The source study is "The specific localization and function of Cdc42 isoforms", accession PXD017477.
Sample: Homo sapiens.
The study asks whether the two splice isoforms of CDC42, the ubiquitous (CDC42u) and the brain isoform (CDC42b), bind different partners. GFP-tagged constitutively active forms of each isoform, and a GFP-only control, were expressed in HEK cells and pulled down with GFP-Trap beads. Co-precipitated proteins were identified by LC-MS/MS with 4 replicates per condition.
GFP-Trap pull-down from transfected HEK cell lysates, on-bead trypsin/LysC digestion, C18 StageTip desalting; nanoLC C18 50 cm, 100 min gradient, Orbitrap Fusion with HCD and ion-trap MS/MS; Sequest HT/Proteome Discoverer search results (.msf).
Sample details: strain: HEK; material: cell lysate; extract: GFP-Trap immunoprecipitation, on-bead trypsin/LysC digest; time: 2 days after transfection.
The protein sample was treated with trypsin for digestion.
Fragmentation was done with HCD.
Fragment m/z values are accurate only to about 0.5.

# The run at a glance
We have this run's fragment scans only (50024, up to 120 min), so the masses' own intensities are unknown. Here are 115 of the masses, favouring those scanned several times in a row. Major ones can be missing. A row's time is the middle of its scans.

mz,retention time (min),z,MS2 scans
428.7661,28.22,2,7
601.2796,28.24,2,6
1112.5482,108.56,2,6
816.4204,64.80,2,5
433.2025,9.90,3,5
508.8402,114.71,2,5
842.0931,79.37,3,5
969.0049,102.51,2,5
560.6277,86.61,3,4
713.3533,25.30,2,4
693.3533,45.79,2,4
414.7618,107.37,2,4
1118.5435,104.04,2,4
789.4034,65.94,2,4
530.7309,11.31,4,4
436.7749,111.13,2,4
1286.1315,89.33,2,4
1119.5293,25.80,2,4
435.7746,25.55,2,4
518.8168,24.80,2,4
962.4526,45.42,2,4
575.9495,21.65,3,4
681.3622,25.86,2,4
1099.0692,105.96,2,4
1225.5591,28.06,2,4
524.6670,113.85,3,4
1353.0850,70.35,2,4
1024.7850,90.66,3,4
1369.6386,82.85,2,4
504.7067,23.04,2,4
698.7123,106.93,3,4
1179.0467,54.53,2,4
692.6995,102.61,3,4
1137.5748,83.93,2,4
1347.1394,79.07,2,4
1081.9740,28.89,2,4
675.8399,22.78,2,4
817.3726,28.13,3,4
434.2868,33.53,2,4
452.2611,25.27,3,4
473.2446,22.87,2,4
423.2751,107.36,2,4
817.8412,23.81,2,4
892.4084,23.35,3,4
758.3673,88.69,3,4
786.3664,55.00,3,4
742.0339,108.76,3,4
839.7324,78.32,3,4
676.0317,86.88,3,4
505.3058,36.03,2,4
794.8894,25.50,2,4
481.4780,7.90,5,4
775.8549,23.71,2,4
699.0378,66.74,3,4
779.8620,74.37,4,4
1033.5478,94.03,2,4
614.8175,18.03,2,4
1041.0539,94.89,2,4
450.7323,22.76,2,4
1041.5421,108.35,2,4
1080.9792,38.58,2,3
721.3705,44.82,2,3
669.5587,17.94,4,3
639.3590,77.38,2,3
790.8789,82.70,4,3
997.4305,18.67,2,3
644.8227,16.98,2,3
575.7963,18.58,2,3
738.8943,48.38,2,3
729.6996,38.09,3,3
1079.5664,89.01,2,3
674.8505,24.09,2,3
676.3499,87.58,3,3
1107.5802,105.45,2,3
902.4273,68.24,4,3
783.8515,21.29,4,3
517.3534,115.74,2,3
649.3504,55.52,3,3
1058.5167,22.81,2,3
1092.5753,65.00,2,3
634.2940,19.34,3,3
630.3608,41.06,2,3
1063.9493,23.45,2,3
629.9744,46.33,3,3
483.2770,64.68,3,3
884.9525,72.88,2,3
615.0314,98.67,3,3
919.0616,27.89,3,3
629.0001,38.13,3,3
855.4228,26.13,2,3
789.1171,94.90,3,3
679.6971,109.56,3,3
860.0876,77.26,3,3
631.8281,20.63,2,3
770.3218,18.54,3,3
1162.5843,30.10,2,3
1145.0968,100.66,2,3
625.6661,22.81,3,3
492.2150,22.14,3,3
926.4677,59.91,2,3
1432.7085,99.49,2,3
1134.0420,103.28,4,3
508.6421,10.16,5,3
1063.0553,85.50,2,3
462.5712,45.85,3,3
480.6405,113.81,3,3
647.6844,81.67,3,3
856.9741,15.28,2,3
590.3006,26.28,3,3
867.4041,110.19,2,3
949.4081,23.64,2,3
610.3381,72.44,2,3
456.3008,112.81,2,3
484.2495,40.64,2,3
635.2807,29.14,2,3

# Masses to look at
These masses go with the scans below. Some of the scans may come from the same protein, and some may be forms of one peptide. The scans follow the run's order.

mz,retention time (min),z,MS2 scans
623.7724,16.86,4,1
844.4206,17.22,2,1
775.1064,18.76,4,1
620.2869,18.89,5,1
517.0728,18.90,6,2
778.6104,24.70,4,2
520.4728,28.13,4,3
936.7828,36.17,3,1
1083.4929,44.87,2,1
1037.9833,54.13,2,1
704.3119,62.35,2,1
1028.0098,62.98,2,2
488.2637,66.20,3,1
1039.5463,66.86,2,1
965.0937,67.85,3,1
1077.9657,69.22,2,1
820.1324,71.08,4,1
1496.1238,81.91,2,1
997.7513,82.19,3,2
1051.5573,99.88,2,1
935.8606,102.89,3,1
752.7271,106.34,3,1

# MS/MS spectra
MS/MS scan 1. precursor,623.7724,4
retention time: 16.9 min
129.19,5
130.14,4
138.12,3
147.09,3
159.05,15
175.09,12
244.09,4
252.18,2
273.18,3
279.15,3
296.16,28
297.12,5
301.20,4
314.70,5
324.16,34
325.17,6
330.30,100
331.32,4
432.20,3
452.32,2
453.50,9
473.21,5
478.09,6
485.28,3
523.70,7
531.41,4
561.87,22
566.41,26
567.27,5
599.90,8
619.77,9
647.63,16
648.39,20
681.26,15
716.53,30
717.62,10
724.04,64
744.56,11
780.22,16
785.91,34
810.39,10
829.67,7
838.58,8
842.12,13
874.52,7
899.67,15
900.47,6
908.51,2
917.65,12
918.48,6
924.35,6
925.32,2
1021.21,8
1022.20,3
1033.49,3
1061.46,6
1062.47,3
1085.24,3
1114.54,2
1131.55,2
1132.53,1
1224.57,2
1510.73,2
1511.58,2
Peptide call: HWGAGWDGGHHYPEMDARQER, probability 99%
Source protein: Cdc42 effector protein 1 (CDC42EP1, Q00587)
Interpreted peaks: imm W = 159.05 | y(1) = 175.09 | a(2) = 296.16 | b(2) = 324.16 | y(5)++ = 330.30 | y(3) = 432.20 | b(4) = 452.32 | y(7)++ = 453.50 | y(11)+++ = 478.09 | y(12)+++ = 523.70 | b(10)++ = 531.41 | y(14)+++ = 561.87 | y(9)++ = 566.41 | y(10)++ = 647.63 | b(12)++ or y(17)+++ = 681.26 | y(11)++ = 716.53 | y(19)+++ = 724.04 | y(20)+++ = 785.91 | b(7) = 810.39 | y(14)++ = 842.12 | y(15)++ = 899.67 | b(16)-H2O++ = 908.51 | b(16)++ = 917.65 | b(9) = 924.35 | b(9) isotope = 925.32 | y(17)++ = 1021.21 | b(10) = 1061.46 | b(10) isotope = 1062.47 | y(19)++ = 1085.24 | y(9)-NH3 = 1114.54 | y(9) = 1131.55 | y(9) isotope = 1132.53

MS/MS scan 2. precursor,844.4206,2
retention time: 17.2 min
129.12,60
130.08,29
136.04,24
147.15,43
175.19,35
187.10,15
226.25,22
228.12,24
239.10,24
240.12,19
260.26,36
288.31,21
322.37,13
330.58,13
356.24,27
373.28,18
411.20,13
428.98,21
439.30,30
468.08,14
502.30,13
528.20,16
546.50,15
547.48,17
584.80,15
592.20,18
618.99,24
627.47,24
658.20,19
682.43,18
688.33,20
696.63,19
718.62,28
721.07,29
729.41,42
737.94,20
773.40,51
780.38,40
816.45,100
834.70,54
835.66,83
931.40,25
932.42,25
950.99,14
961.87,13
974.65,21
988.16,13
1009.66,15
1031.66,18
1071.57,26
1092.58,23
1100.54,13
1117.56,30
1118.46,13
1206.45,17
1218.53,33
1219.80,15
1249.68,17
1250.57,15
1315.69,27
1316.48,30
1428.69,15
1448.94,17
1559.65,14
Peptide call: KPNVGCQQDSEELLK, probability 90%
Source protein: Ubiquitin-like modifier-activating enzyme 6 (UBA6, A0AVT1)
Interpreted peaks: y(1)-H2O = 129.12 | y(1) = 147.15 | b(2) = 226.25 | y(2) = 260.26 | b(3)-H2O = 322.37 | y(3) = 373.28 | b(4) = 439.30 | y(4) = 502.30 | y(14)++ = 780.38 | y(7)-NH3 = 816.45 | precursor-H2O++ = 835.66 | y(9)-H2O = 1071.57 | y(11) = 1249.68 | y(11) isotope = 1250.57 | b(12) = 1315.69 | b(13) = 1428.69 | y(14) = 1559.65

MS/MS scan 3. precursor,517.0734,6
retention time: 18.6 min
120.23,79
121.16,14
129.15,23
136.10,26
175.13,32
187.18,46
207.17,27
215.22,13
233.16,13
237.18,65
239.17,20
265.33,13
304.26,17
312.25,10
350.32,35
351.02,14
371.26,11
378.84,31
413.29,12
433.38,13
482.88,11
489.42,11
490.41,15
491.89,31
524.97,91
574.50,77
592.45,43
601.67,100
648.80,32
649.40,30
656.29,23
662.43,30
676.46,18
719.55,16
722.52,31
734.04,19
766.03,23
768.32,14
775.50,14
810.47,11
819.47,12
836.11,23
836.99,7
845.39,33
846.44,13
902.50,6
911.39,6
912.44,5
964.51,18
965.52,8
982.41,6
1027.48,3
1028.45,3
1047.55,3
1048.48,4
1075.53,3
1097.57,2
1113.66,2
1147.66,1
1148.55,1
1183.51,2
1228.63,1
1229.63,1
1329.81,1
Peptide call: HTMHVGRGGDVFGDTSFLSNHGGSSGSTHR, probability 99%
Source protein: Cdc42 effector protein 1 (CDC42EP1, Q00587)
Interpreted peaks: imm F = 120.23 | y(1) = 175.13 | y(3)++ = 207.17 | b(2) = 239.17 | y(2) = 312.25 | y(3) = 413.29 | y(10)++ = 491.89 | b(10)++ = 524.97 | b(11)++ = 574.50 | y(12)++ = 592.45 | b(17)+++ = 601.67 | y(13)++ = 648.80 | b(13)++ = 676.46 | y(21)+++ or y(14)++ = 722.52 | b(14)++ = 734.04 | y(15)++ = 766.03 | b(15)-H2O++ = 775.50 | b(7) = 819.47 | y(9) = 845.39 | y(9) isotope = 846.44 | y(18)++ = 902.50 | y(10)-H2O = 964.51 | y(10) = 982.41 | b(10) = 1048.48 | b(11) = 1147.66 | b(11) isotope = 1148.55 | y(12) = 1183.51

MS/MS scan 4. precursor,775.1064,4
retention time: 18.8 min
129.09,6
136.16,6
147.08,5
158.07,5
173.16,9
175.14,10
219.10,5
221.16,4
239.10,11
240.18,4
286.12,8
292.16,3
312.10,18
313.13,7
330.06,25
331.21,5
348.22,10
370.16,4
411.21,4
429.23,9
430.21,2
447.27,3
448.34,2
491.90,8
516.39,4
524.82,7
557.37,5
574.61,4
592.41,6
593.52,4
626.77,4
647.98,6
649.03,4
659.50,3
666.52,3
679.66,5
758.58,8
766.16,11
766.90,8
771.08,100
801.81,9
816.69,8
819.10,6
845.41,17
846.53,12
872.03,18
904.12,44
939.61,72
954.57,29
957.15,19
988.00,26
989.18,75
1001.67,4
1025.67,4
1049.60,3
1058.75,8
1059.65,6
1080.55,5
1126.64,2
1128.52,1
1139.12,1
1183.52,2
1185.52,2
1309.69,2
Same neutral mass as scan 3, at another charge and at about the same time. Shared peaks include scan 3's b(10)++, y(1), y(2), y(9), y(10)++, y(12), y(12)++ and y(15)++.
Peptide call: HTMHVGRGGDVFGDTSFLSNHGGSSGSTHR, probability 99%
Source protein: Cdc42 effector protein 1 (CDC42EP1, Q00587)
Interpreted peaks: y(1)-NH3 = 158.07 | y(1) = 175.14 | b(2)-H2O = 221.16 | b(2) = 239.10 | y(2) = 312.10 | b(3) = 370.16 | y(10)++ = 491.90 | b(10)++ = 524.82 | y(5) = 557.37 | y(12)++ = 592.41 | b(12)++ = 647.98 | y(15)++ = 766.16 | y(16)++ = 816.69 | y(9) = 845.41 | y(9) isotope = 846.53 | y(27)-H2O+++ = 904.12 | b(19)++ = 1001.67 | y(20)++ = 1025.67 | b(20)-H2O++ = 1049.60 | b(20)++ = 1058.75 | y(12) = 1183.52

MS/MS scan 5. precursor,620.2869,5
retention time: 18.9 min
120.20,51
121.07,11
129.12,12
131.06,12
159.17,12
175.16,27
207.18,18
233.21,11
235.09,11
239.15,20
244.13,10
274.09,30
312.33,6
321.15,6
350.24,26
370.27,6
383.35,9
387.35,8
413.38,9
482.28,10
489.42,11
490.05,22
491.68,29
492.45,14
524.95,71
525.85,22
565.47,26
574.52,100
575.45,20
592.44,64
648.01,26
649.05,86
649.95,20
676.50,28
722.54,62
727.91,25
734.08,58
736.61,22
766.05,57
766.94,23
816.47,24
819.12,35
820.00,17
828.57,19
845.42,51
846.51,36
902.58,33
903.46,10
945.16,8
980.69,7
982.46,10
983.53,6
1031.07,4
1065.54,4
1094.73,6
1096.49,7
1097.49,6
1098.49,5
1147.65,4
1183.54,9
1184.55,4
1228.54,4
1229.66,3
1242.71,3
Same neutral mass as scan 3, in a different charge state and at about the same time. Recurring here: that scan's y(9), y(10), y(10)++, y(12), y(12)++, y(13)++, y(15)++ and y(18)++.
Peptide call: HTMHVGRGGDVFGDTSFLSNHGGSSGSTHR, probability 99%
Source protein: Cdc42 effector protein 1 (CDC42EP1, Q00587)
Interpreted peaks: imm F = 120.20 | y(1) = 175.16 | y(3)++ = 207.18 | b(2) = 239.15 | y(2) = 312.33 | b(3) = 370.27 | y(3) = 413.38 | y(4)-H2O = 482.28 | y(10)++ = 491.68 | b(10)++ = 524.95 | b(11)++ = 574.52 | y(12)++ = 592.44 | b(12)++ = 648.01 | y(13)++ = 649.05 | b(13)++ = 676.50 | y(21)+++ or y(14)++ = 722.54 | b(14)++ = 734.08 | y(15)++ = 766.05 | y(16)++ = 816.47 | b(24)+++ or b(16)-H2O++ = 819.12 | y(9) = 845.42 | y(18)++ = 902.58 | y(10) = 982.46 | y(10) isotope = 983.53 | y(11) = 1096.49 | y(11) isotope = 1097.49 | b(11) = 1147.65 | y(12) = 1183.54 | y(12) isotope = 1184.55

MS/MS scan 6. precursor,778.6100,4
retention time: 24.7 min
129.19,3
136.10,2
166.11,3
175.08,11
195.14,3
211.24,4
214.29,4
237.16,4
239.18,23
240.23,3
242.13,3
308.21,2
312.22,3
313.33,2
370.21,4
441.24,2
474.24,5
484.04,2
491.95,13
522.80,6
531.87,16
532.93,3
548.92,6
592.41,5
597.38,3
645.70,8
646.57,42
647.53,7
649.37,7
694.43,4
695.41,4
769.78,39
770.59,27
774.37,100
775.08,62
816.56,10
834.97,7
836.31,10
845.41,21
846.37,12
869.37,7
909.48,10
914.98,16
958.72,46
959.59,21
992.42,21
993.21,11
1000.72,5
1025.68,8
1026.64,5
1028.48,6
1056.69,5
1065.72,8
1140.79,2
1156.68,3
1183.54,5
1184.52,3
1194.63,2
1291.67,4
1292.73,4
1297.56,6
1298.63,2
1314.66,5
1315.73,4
Peptide call: unknown

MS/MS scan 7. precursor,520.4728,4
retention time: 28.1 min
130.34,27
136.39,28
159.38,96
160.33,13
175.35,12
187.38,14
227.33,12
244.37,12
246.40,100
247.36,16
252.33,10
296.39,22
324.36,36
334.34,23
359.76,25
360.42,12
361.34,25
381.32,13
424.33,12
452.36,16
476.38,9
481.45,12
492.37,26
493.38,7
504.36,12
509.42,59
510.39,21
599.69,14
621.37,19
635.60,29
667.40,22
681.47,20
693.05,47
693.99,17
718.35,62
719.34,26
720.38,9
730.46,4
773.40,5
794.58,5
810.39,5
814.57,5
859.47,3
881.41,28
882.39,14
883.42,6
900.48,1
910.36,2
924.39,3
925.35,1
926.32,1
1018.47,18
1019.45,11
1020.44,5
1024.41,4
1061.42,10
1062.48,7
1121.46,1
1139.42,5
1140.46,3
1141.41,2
Relative to scan 1, this peptide measures about 413.20 Da lighter. The peaks in common include that scan's b(2), b(4), b(7), b(9), b(10) and y(1). Shifted by that mass, divided by the ion's charge: scan 1's y(9) to 718.35 (y(6) here), y(9)++ to 359.76 (y(6)++ here), y(14)++ to 635.60 (y(11)++ here), y(15)++ to 693.05 (y(12)++ here), y(17)++ to 814.57 (y(14)++ here).
Peptide call: HWGAGWDGGHHYPEMDAR, probability 99%
Source protein: Cdc42 effector protein 1 (CDC42EP1, Q00587)
Interpreted peaks: imm Y = 136.39 | imm W = 159.38 | y(1) = 175.35 | y(2) = 246.40 | a(2) = 296.39 | b(2) = 324.36 | y(6)++ = 359.76 | y(3) = 361.34 | b(3) = 381.32 | y(11)+++ or a(4) = 424.33 | b(4) = 452.36 | y(4) = 492.37 | y(4) isotope = 493.38 | b(5) = 509.42 | b(5) isotope = 510.39 | y(5) = 621.37 | y(11)++ = 635.60 | a(6) = 667.40 | b(12)++ = 681.47 | y(12)++ = 693.05 | y(6) = 718.35 | y(6) isotope = 719.34 | b(14)++ = 794.58 | b(7) = 810.39 | y(14)++ = 814.57 | y(7) = 881.41 | y(7) isotope = 882.39 | b(9) = 924.39 | b(9) isotope = 925.35 | y(8) = 1018.47 | y(8) isotope = 1019.45 | b(10) = 1061.42 | b(10) isotope = 1062.48

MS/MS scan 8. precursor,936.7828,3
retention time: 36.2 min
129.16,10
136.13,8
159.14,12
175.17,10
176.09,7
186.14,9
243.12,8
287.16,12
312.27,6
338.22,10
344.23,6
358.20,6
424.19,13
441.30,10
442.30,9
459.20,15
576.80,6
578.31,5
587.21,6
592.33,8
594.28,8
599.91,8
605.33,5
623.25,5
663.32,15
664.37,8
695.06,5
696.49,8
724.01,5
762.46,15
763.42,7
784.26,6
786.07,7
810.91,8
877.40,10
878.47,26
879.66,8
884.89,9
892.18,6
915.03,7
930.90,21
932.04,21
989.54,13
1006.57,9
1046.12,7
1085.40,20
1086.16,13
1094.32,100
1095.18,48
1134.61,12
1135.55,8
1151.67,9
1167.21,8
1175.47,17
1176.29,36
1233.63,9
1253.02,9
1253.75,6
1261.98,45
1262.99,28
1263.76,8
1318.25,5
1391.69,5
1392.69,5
Peptide call: TGQGDYPLNNELDKEQEDVASTTRK, probability 99%
Source protein: E3 UFM1-protein ligase 1 (UFL1, O94874)
Interpreted peaks: y(1)-H2O = 129.16 | imm Y = 136.13 | b(2) = 159.14 | b(3) = 287.16 | b(4) = 344.23 | b(5) = 459.20 | y(5) = 592.33 | a(6) = 594.28 | b(6)-NH3 = 605.33 | y(6) = 663.32 | y(6) isotope = 664.37 | y(12)++ = 696.49 | y(7) = 762.46 | y(7) isotope = 763.42 | y(20)+++ = 784.26 | y(14)++ = 810.91 | y(8) = 877.40 | precursor-H2O+++ = 930.90 | y(16)++ = 932.04 | y(9) = 1006.57 | y(19)++ = 1094.32 | y(10) = 1134.61 | y(10) isotope = 1135.55 | y(20)++ = 1175.47 | b(23)++ = 1253.75 | y(22)++ = 1261.98 | y(12) = 1391.69 | y(12) isotope = 1392.69

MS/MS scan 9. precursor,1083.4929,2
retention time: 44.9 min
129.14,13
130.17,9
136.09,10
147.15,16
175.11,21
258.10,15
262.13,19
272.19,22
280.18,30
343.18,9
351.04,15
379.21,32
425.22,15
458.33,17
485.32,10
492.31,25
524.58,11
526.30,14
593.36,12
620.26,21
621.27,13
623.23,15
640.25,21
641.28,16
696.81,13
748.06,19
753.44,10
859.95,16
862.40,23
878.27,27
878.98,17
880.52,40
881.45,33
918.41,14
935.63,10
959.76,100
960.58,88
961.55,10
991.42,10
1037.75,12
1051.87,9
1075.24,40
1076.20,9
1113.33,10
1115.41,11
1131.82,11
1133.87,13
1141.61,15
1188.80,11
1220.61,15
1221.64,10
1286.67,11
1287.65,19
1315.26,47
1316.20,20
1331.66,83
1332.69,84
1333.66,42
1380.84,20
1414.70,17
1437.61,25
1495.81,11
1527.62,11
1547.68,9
Peptide call: ARDYNPYPYSDAINTYDK, probability 99%
Source protein: CLIP-associating protein 1 (CLASP1, Q7Z460)
Interpreted peaks: y(1)-H2O = 129.14 | imm Y = 136.09 | y(1) = 147.15 | y(2) = 262.13 | b(3) = 343.18 | y(3) = 425.22 | y(4) = 526.30 | b(5) = 620.26 | y(5)-NH3 = 623.23 | y(5) = 640.25 | y(6) = 753.44 | b(7)-H2O = 862.40 | b(7) = 880.52 | y(11) = 1286.67

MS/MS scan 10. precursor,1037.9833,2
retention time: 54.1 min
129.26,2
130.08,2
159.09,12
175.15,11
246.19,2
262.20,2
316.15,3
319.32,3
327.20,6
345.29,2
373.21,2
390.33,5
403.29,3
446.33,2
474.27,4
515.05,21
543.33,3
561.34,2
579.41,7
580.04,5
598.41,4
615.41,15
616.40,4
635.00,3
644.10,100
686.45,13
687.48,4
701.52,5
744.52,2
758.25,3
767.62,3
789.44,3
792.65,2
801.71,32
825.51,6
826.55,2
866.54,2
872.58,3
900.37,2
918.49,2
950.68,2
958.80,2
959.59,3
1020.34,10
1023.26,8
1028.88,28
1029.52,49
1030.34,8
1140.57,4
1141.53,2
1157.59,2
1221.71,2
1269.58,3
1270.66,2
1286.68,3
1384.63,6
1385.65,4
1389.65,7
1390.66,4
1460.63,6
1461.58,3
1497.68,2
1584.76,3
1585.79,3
Peptide call: ASWESLDEEWRAPQAGSR, probability 99%
Source protein: Cdc42 effector protein 1 (CDC42EP1, Q00587)
Interpreted peaks: y(1) = 175.15 | y(2) = 262.20 | y(3) = 319.32 | b(3)-H2O = 327.20 | b(3) = 345.29 | y(4)-NH3 = 373.21 | y(4) = 390.33 | b(4) = 474.27 | y(9)++ = 515.05 | b(5)-H2O = 543.33 | b(5) = 561.34 | y(10)++ = 579.41 | y(6)-NH3 = 598.41 | y(6) = 615.41 | y(6) isotope = 616.40 | y(11)++ = 644.10 | y(7) = 686.45 | y(7) isotope = 687.48 | y(12)++ = 701.52 | b(7) = 789.44 | y(14)++ = 801.71 | y(8)-NH3 = 825.51 | y(8)-NH3 isotope = 826.55 | b(8)-H2O = 900.37 | b(8) = 918.49 | precursor-H2O++ = 1028.88 | y(10)-NH3 = 1140.57 | y(10)-NH3 isotope = 1141.53 | y(11)-NH3 = 1269.58 | y(11)-NH3 isotope = 1270.66 | y(11) = 1286.68 | y(12)-NH3 = 1384.63 | y(12)-NH3 isotope = 1385.65 | b(11) = 1389.65 | b(11) isotope = 1390.66 | b(12) = 1460.63 | b(12) isotope = 1461.58 | y(13)-NH3 = 1497.68 | y(14)-NH3 = 1584.76 | y(14)-NH3 isotope = 1585.79

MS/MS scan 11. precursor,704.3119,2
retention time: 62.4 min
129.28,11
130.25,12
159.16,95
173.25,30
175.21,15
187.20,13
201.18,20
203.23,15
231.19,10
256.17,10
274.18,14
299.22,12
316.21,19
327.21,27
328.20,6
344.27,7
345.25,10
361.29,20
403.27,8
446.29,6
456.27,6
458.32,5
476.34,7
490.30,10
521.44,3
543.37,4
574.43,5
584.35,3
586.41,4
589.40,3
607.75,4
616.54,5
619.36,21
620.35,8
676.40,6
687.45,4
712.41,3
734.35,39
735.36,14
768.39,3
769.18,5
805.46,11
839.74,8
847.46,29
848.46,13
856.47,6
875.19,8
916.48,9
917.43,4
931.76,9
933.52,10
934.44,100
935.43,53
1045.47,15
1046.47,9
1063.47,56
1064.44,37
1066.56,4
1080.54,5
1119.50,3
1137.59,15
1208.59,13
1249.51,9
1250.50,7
Relative to scan 10, this peptide measures about 667.34 Da lighter. Shared peaks include that scan's b(3) and y(1). Moved by the same mass: that scan's y(11) to 619.36 (y(4) here).
Peptide call: ASWESLDEEWR, probability 99%
Source protein: Cdc42 effector protein 1 (CDC42EP1, Q00587)
Interpreted peaks: y(1) = 175.21 | b(3)-H2O = 327.21 | y(2)-NH3 = 344.27 | b(3) = 345.25 | y(2) = 361.29 | a(4) = 446.29 | b(4)-H2O = 456.27 | y(3) = 490.30 | b(5)-H2O = 543.37 | y(4) = 619.36 | y(4) isotope = 620.35 | y(5) = 734.35 | y(5) isotope = 735.36 | y(6) = 847.46 | y(6) isotope = 848.46 | y(7)-H2O = 916.48 | y(7) = 934.44 | y(7) isotope = 935.43 | y(8)-H2O = 1045.47 | y(8) = 1063.47 | y(8) isotope = 1064.44 | y(9) = 1249.51 | y(9) isotope = 1250.50

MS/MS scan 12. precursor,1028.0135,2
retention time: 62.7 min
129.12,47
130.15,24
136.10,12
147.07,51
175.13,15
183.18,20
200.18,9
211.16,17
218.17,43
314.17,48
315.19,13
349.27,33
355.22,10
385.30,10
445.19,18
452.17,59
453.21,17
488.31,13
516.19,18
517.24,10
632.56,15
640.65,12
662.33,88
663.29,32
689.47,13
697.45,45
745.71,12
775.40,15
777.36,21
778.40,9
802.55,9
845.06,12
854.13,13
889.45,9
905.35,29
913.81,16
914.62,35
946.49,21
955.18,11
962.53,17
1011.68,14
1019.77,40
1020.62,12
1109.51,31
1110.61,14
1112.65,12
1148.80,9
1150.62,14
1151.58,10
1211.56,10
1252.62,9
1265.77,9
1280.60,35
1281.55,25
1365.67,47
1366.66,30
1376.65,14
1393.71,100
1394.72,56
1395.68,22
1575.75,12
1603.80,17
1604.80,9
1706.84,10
Peptide call: IDRYTQQGFGNLPICMAK, probability 90%
Source protein: Monofunctional C1-tetrahydrofolate synthase, mitochondrial (MTHFD1L, Q6UB35)
Interpreted peaks: y(1)-H2O = 129.12 | imm Y = 136.10 | y(1) = 147.07 | y(2)-H2O = 200.18 | b(2)-H2O = 211.16 | y(2) = 218.17 | y(3) = 349.27 | b(3) = 385.30 | y(4) = 452.17 | y(4) isotope = 453.21 | y(6) = 662.33 | y(6) isotope = 663.29 | b(12)++ = 697.45 | y(7) = 775.40 | b(6) = 777.36 | b(6) isotope = 778.40 | b(14)++ = 802.55 | b(15)++ = 854.13 | y(8) = 889.45 | b(7) = 905.35 | y(9) = 946.49 | b(17)++ = 955.18 | b(8) = 962.53 | b(9) = 1109.51 | b(9) isotope = 1110.61 | y(11) = 1150.62 | y(11) isotope = 1151.58 | a(11) = 1252.62 | b(11) = 1280.60 | b(11) isotope = 1281.55 | b(12)-NH3 = 1376.65 | b(12) = 1393.71 | b(12) isotope = 1394.72 | b(14) = 1603.80 | b(14) isotope = 1604.80 | b(15) = 1706.84

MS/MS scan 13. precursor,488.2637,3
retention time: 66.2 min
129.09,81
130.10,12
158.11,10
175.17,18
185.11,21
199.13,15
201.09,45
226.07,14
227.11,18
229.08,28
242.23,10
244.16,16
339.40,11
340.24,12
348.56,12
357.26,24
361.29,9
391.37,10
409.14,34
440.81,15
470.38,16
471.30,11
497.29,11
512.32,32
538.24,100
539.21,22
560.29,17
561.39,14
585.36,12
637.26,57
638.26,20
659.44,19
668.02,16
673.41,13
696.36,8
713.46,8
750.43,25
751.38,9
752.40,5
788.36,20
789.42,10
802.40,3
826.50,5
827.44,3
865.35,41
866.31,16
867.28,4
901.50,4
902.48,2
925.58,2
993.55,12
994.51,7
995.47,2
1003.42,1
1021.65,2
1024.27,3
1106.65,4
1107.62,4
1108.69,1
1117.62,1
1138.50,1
Peptide call: KDILKDLVEMCR, probability 90%
Source protein: Vacuolar protein sorting-associated protein 35 (VPS35, Q96QK1)
Interpreted peaks: y(1)-NH3 = 158.11 | y(1) = 175.17 | b(2)-H2O = 226.07 | b(2)-NH3 = 227.11 | b(2) = 244.16 | b(3)-NH3 = 340.24 | b(3) or b(6)++ = 357.26 | y(3) = 409.14 | b(4) = 470.38 | y(8)++ = 497.29 | y(4) = 538.24 | y(4) isotope = 539.21 | y(5) = 637.26 | y(5) isotope = 638.26 | y(11)++ = 668.02 | b(6)-NH3 = 696.36 | b(6) = 713.46 | y(6) = 750.43 | y(6) isotope = 751.38 | b(7) = 826.50 | b(7) isotope = 827.44 | y(7) = 865.35 | y(7) isotope = 866.31 | b(8) = 925.58 | y(8) = 993.55 | y(8) isotope = 994.51 | y(9) = 1106.65

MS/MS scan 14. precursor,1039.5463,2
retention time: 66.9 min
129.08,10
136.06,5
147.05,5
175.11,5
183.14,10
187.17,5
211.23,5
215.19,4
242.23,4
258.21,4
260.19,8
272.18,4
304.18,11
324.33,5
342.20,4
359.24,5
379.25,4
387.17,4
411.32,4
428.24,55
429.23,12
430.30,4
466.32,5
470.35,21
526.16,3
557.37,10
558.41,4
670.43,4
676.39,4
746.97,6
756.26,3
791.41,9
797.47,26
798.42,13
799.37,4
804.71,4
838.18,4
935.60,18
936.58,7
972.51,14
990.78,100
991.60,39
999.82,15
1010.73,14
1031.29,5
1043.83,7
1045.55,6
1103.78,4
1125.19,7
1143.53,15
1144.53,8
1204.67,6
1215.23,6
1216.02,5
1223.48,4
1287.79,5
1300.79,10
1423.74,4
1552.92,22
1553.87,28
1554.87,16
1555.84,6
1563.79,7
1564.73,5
Peptide call: RMAS[Phospho]PPAPSPAPPAISPIIK, probability 98%
Source protein: Cdc42 effector protein 1 (CDC42EP1, Q00587)
Interpreted peaks: a(1) or y(1)-H2O = 129.08 | y(1) = 147.05 | y(2)-H2O = 242.23 | y(2) or a(2) = 260.19 | b(3)-NH3 = 342.20 | b(3) = 359.24 | b(4)-H3PO4 = 428.24 | b(4)-H3PO4 isotope = 429.23 | y(4) = 470.35 | b(4) = 526.16 | y(5) = 557.37 | y(5) isotope = 558.41 | y(6) = 670.43 | b(7) = 791.41 | y(9) = 935.60 | y(9) isotope = 936.58 | precursor-H3PO4++ = 990.78 | b(11)-H3PO4 = 1045.55 | y(11) = 1103.78 | b(11) = 1143.53 | b(11) isotope = 1144.53 | b(12)-NH3 = 1223.48 | y(13) = 1287.79 | b(15)-H3PO4 = 1423.74 | y(16) = 1552.92

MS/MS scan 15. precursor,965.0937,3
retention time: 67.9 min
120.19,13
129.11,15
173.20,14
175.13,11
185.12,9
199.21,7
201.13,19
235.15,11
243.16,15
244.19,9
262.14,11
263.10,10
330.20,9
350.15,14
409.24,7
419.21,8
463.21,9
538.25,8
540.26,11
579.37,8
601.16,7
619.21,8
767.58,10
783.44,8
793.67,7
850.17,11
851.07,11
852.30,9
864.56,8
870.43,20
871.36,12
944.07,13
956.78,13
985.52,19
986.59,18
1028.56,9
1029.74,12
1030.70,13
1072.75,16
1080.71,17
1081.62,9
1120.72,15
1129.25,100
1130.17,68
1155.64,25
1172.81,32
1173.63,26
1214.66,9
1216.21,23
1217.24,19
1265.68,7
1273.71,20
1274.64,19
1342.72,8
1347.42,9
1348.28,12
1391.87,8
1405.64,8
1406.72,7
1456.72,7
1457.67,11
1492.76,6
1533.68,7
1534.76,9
Peptide call: LSFDSSPTSSTD[-18.0106]GHSSYGLDSGFCTISR, probability 10%; LSFDSSPTSST[-18.0106]DGHSSYGLDSGFCTISR, probability 10%; LSFDSSPTSS[-18.0106]TDGHSSYGLDSGFCTISR, probability 5%; LSFDSSPTSSTDGHS[-18.0106]SYGLDSGFCTISR, probability 5%; something else, probability 70%
Source protein: Cdc42 effector protein 1 (CDC42EP1, Q00587), if the peptide is right
Interpreted peaks for the leading candidate: imm F = 120.19 | a(2) = 173.20 | y(1) = 175.13 | b(2) = 201.13 | y(2) = 262.14 | b(3)-H2O = 330.20 | b(4) = 463.21 | y(5) = 579.37 | b(6)-H2O = 619.21 | y(7) = 783.44 | y(8) = 870.43 | y(8) isotope = 871.36 | y(9) = 985.52 | y(21)++ = 1080.71 | y(22)++ = 1129.25 | y(11) = 1155.64 | y(23)++ = 1172.81 | y(24)++ = 1216.21 | y(25)++ = 1273.71 | y(26)++ = 1347.42 | y(13) = 1405.64 | y(13) isotope = 1406.72 | y(14) = 1492.76

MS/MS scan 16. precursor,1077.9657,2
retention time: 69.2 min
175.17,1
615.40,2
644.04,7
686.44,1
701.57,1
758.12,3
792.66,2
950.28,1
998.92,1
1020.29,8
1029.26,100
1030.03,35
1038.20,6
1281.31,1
Against scan 10, this peptide measures about 79.96 Da heavier. Recurring here: scan 10's y(1), y(6) and y(11)++.
Peptide call: ASWES[Phospho]LDEEWRAPQAGSR, probability 75%; AS[Phospho]WESLDEEWRAPQAGSR, probability 10%; something else, probability 15%
Source protein: Cdc42 effector protein 1 (CDC42EP1, Q00587)
Interpreted peaks for the leading candidate: y(1) = 175.17 | y(6) = 615.40 | y(11)++ = 644.04 | y(13)++ = 758.12 | precursor-H3PO4++ = 1029.26

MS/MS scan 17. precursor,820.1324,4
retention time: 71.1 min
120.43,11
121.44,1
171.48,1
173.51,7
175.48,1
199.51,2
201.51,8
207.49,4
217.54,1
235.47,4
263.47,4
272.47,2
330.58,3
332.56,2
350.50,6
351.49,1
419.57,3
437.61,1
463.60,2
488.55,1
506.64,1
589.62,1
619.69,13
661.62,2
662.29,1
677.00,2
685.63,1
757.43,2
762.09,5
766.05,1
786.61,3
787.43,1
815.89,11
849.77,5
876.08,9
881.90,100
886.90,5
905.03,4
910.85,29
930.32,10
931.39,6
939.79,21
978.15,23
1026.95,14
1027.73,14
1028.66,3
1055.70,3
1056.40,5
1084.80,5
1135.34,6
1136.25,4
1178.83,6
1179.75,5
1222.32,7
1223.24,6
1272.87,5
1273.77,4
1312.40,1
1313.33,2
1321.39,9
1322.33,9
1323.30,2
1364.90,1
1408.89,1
Peptide call: LSFDSSPTSSTDGHSSYGLDSGFCTISRLPR, probability 90%
Source protein: Cdc42 effector protein 1 (CDC42EP1, Q00587)
Interpreted peaks: imm F = 120.43 | precursor-H2O++++ = 815.89 | y(16)++ = 886.90 | y(17)++ = 930.32 | y(19)++ = 1026.95 | y(21)++ = 1135.34 | y(22)++ = 1178.83 | y(23)++ = 1222.32 | y(24)++ = 1272.87 | y(25)++ = 1321.39

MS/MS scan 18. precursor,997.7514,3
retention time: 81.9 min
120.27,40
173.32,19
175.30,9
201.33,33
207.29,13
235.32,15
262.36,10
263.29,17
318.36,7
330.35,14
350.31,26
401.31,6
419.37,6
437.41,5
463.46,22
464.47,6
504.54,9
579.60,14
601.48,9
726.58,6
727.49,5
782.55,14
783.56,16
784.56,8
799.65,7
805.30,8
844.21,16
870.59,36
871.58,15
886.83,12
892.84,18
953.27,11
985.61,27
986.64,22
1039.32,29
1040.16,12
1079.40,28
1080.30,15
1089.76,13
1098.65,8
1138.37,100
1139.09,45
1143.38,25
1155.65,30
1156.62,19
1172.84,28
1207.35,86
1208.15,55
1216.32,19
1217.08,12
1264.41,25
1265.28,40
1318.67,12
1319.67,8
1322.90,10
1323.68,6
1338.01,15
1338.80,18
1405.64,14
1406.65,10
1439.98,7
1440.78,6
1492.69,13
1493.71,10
Peptide call: LSFDSS[+79.9663]PTSSTDGHSSYGLDSGFCTISR, probability 35%; LSFDSSPTSS[+79.9663]TDGHSSYGLDSGFCTISR, probability 20%; LSFDSSPTSST[+79.9663]DGHSSYGLDSGFCTISR, probability 10%; LSFDSSPTS[+79.9663]STDGHSSYGLDSGFCTISR, probability 5%; something else, probability 30%
Source protein: Cdc42 effector protein 1 (CDC42EP1, Q00587), if the peptide is right
Interpreted peaks for the leading candidate: imm F = 120.27 | a(2) = 173.32 | y(1) = 175.30 | b(2) = 201.33 | y(2) = 262.36 | b(3)-H2O = 330.35 | b(4) = 463.46 | b(4) isotope = 464.47 | y(5) = 579.60 | y(17)+++ = 601.48 | y(6) = 726.58 | y(7) = 783.56 | y(7) isotope = 784.56 | y(16)++ = 844.21 | y(8) = 870.59 | y(8) isotope = 871.58 | y(9) = 985.61 | y(20)++ = 1039.32 | y(21)++ = 1089.76 | y(10) = 1098.65 | y(22)++ = 1138.37 | y(11) = 1155.65 | y(11) isotope = 1156.62 | y(23)-H3PO4++ = 1172.84 | b(23)++ = 1207.35 | y(24)-H3PO4++ = 1216.32 | y(24)++ = 1265.28 | y(12) = 1318.67 | y(12) isotope = 1319.67 | y(25)++ = 1322.90 | y(27)++ = 1439.98 | y(14) = 1492.69 | y(14) isotope = 1493.71

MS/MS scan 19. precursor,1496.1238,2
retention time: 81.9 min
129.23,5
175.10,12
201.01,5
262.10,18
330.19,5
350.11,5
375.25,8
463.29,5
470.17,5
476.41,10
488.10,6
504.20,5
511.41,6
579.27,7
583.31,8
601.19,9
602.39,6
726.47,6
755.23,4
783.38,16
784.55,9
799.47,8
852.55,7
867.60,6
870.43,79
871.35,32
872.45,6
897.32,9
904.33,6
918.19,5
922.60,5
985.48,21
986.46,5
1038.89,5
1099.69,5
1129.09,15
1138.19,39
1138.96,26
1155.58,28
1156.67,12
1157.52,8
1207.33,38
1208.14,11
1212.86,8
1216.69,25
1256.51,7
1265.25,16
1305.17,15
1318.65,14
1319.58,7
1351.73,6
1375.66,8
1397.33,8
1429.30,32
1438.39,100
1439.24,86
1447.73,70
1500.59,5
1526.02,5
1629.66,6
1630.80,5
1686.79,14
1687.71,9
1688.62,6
Peptide call: LSFDSS[+79.9663]PTSSTDGHSSYGLDSGFCTISR, probability 55%; LSFDS[+79.9663]SPTSSTDGHSSYGLDSGFCTISR, probability 15%; LSFDSSPTSS[+79.9663]TDGHSSYGLDSGFCTISR, probability 10%; LSFDSSPT[+79.9663]SSTDGHSSYGLDSGFCTISR, probability 5%; something else, probability 15%
Source protein: Cdc42 effector protein 1 (CDC42EP1, Q00587), if the peptide is right
Interpreted peaks for the leading candidate: y(1) = 175.10 | b(2) = 201.01 | y(2) = 262.10 | b(3)-H2O = 330.19 | y(3) = 375.25 | b(4) = 463.29 | y(4) = 476.41 | y(5) = 579.27 | y(6) = 726.47 | y(7) = 783.38 | y(7) isotope = 784.55 | y(8)-H2O = 852.55 | y(8) = 870.43 | y(8) isotope = 871.35 | b(8)-H2O = 897.32 | b(9)-H3PO4 = 904.33 | y(9) = 985.48 | y(9) isotope = 986.46 | y(20)++ = 1038.89 | y(22)-H2O++ = 1129.09 | y(22)++ = 1138.19 | y(11) = 1155.58 | y(11) isotope = 1156.67 | b(23)++ = 1207.33 | y(24)++ = 1265.25 | y(12) = 1318.65 | y(12) isotope = 1319.58 | y(15) = 1629.66 | y(15) isotope = 1630.80 | y(16) = 1686.79 | y(16) isotope = 1687.71

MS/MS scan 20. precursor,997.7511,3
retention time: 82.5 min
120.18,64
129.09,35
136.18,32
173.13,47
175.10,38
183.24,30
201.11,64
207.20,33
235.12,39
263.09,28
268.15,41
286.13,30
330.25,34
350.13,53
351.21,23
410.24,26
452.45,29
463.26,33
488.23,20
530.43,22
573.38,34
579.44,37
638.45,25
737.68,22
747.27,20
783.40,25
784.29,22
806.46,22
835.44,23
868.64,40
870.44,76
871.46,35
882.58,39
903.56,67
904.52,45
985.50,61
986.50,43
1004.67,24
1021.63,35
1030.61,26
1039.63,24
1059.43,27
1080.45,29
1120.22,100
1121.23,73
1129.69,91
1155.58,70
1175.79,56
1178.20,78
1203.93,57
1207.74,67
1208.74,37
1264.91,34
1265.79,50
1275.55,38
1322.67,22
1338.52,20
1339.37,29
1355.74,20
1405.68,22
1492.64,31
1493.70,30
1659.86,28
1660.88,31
Peptide call: LSFDSSPTSSTDGHS[+79.9663]SYGLDSGFCTISR, probability 40%; LSFDSSPTSS[+79.9663]TDGHSSYGLDSGFCTISR, probability 20%; LSFDSSPTSST[+79.9663]DGHSSYGLDSGFCTISR, probability 15%; LSFDSSPTSSTDGHSS[+79.9663]YGLDSGFCTISR, probability 5%; something else, probability 20%
Source protein: Cdc42 effector protein 1 (CDC42EP1, Q00587)
Interpreted peaks for the leading candidate: imm F = 120.18 | imm Y = 136.18 | a(2) = 173.13 | y(1) = 175.10 | b(2) = 201.11 | b(3)-H2O = 330.25 | b(4) = 463.26 | y(5) = 579.44 | y(7) = 783.40 | y(15)-H3PO4++ = 806.46 | b(8) = 835.44 | y(8) = 870.44 | y(8) isotope = 871.46 | y(9) = 985.50 | y(9) isotope = 986.50 | y(21)-H3PO4++ or y(10)-H2O = 1080.45 | y(21)++ = 1129.69 | y(11) = 1155.58 | y(22)++ = 1178.20 | y(24)++ = 1264.91 | y(25)++ = 1322.67 | y(13) = 1405.68

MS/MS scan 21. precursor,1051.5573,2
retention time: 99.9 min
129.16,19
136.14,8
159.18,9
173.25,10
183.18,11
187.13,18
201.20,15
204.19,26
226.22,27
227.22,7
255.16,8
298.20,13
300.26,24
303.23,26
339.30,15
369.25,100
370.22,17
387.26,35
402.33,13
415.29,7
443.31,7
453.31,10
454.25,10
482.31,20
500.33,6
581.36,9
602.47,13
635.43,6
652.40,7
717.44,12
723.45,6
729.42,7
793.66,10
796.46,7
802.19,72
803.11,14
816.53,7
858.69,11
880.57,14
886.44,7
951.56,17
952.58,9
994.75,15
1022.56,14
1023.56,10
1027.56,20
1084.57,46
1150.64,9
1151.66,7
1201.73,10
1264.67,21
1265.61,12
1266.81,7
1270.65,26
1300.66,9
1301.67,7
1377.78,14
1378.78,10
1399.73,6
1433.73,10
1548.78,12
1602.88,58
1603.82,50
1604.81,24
Peptide call: N[Deamidated]AISLPQLNQAAYDSLVVGK, probability 95%
Source protein: Cdc42 effector protein 1 (CDC42EP1, Q00587)
Interpreted peaks: y(1)-H2O = 129.16 | imm Y = 136.14 | a(2) = 159.18 | b(2) = 187.13 | y(2) = 204.19 | b(3) = 300.26 | y(3) = 303.23 | b(4)-H2O = 369.25 | b(4) = 387.26 | y(4) = 402.33 | b(5)-H2O = 482.31 | b(5) = 500.33 | y(6) = 602.47 | y(7) = 717.44 | y(15)++ = 802.19 | y(16)++ = 858.69 | y(8) = 880.57 | y(9) = 951.56 | b(9) = 952.58 | y(10) = 1022.56 | y(10) isotope = 1023.56 | y(11) = 1150.64 | b(11) = 1151.66 | y(12) = 1264.67 | y(12) isotope = 1265.61 | y(13) = 1377.78 | y(13) isotope = 1378.78 | y(15) = 1602.88 | y(15) isotope = 1603.82

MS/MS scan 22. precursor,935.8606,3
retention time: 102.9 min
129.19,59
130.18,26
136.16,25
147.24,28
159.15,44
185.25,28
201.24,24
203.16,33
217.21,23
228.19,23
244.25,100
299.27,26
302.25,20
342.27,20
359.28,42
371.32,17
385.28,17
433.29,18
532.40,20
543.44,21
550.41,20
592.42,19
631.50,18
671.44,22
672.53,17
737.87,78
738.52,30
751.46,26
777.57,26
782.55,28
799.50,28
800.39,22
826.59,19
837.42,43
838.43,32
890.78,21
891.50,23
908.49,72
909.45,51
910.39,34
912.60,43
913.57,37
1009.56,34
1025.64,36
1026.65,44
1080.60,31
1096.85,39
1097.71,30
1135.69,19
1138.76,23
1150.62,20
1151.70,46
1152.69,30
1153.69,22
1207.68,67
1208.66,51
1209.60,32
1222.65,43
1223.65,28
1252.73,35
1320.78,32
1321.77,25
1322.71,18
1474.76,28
Peptide call: LKGVEEGTVLSVGGQVNLLIQQAIDPK, probability 99%
Source protein: Serine-protein kinase ATM (ATM, Q13315)
Interpreted peaks: y(1)-H2O = 129.19 | y(1) = 147.24 | y(2) = 244.25 | b(3) = 299.27 | y(3)-NH3 = 342.27 | y(3) = 359.28 | y(5) = 543.44 | y(6) = 671.44 | b(16)++ = 777.57 | y(7)-NH3 = 782.55 | y(7) = 799.50 | y(17)++ = 890.78 | y(8) = 912.60 | y(9) = 1025.64 | b(10) = 1026.65 | y(10) = 1138.76 | y(11) = 1252.73

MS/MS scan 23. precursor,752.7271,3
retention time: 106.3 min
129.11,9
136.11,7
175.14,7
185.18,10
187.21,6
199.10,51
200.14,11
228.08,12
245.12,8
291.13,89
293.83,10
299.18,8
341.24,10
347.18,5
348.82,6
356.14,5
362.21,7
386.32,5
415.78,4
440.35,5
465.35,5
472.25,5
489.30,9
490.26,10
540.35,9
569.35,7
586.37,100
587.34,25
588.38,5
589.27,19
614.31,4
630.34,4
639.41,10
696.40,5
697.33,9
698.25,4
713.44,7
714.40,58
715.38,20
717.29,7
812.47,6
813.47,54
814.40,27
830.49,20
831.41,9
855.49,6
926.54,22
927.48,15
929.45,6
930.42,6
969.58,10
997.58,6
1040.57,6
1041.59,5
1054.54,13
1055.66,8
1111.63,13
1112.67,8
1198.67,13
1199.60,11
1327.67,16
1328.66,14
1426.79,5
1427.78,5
Peptide call: not identified

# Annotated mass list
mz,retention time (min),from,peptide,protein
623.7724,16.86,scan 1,HWGAGWDGGHHYPEMDARQER,CDC42EP1
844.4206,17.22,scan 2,KPNVGCQQDSEELLK,UBA6
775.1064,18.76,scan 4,HTMHVGRGGDVFGDTSFLSNHGGSSGSTHR,CDC42EP1
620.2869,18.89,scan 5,HTMHVGRGGDVFGDTSFLSNHGGSSGSTHR,CDC42EP1
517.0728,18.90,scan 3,HTMHVGRGGDVFGDTSFLSNHGGSSGSTHR,CDC42EP1
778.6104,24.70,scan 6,unassigned,-
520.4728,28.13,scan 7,HWGAGWDGGHHYPEMDAR,CDC42EP1
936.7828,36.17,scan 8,TGQGDYPLNNELDKEQEDVASTTRK,UFL1
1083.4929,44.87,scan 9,ARDYNPYPYSDAINTYDK,CLASP1
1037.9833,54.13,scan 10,ASWESLDEEWRAPQAGSR,CDC42EP1
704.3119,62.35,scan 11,ASWESLDEEWR,CDC42EP1
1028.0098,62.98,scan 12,IDRYTQQGFGNLPICMAK,MTHFD1L
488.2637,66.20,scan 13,KDILKDLVEMCR,VPS35
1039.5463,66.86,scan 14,RMAS[Phospho]PPAPSPAPPAISPIIK,CDC42EP1
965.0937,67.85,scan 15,LSFDSSPTSSTD[-18.0106]GHSSYGLDSGFCTISR (only a guess),"CDC42EP1, if the peptide is right"
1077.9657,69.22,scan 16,ASWES[Phospho]LDEEWRAPQAGSR (site uncertain),CDC42EP1
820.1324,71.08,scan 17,LSFDSSPTSSTDGHSSYGLDSGFCTISRLPR,CDC42EP1
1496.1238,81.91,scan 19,LSFDSS[+79.9663]PTSSTDGHSSYGLDSGFCTISR (uncertain),"CDC42EP1, if the peptide is right"
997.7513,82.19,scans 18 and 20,LSFDSSPTSSTDGHS[+79.9663]SYGLDSGFCTISR (site uncertain),CDC42EP1
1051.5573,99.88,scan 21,N[Deamidated]AISLPQLNQAAYDSLVVGK,CDC42EP1
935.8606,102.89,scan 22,LKGVEEGTVLSVGGQVNLLIQQAIDPK,ATM
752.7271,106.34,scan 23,unassigned,-

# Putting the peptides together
- Scans 1, 3, 4, 5, 7, 10, 11, 14, 16, 17, 20 and 21: 9 peptides of Cdc42 effector protein 1 (CDC42EP1, Q00587). These scans cover residues 47-76, 98-168, 320-340 and 349-366 of its 391 residues. Scans 15, 18 and 19 may belong here too.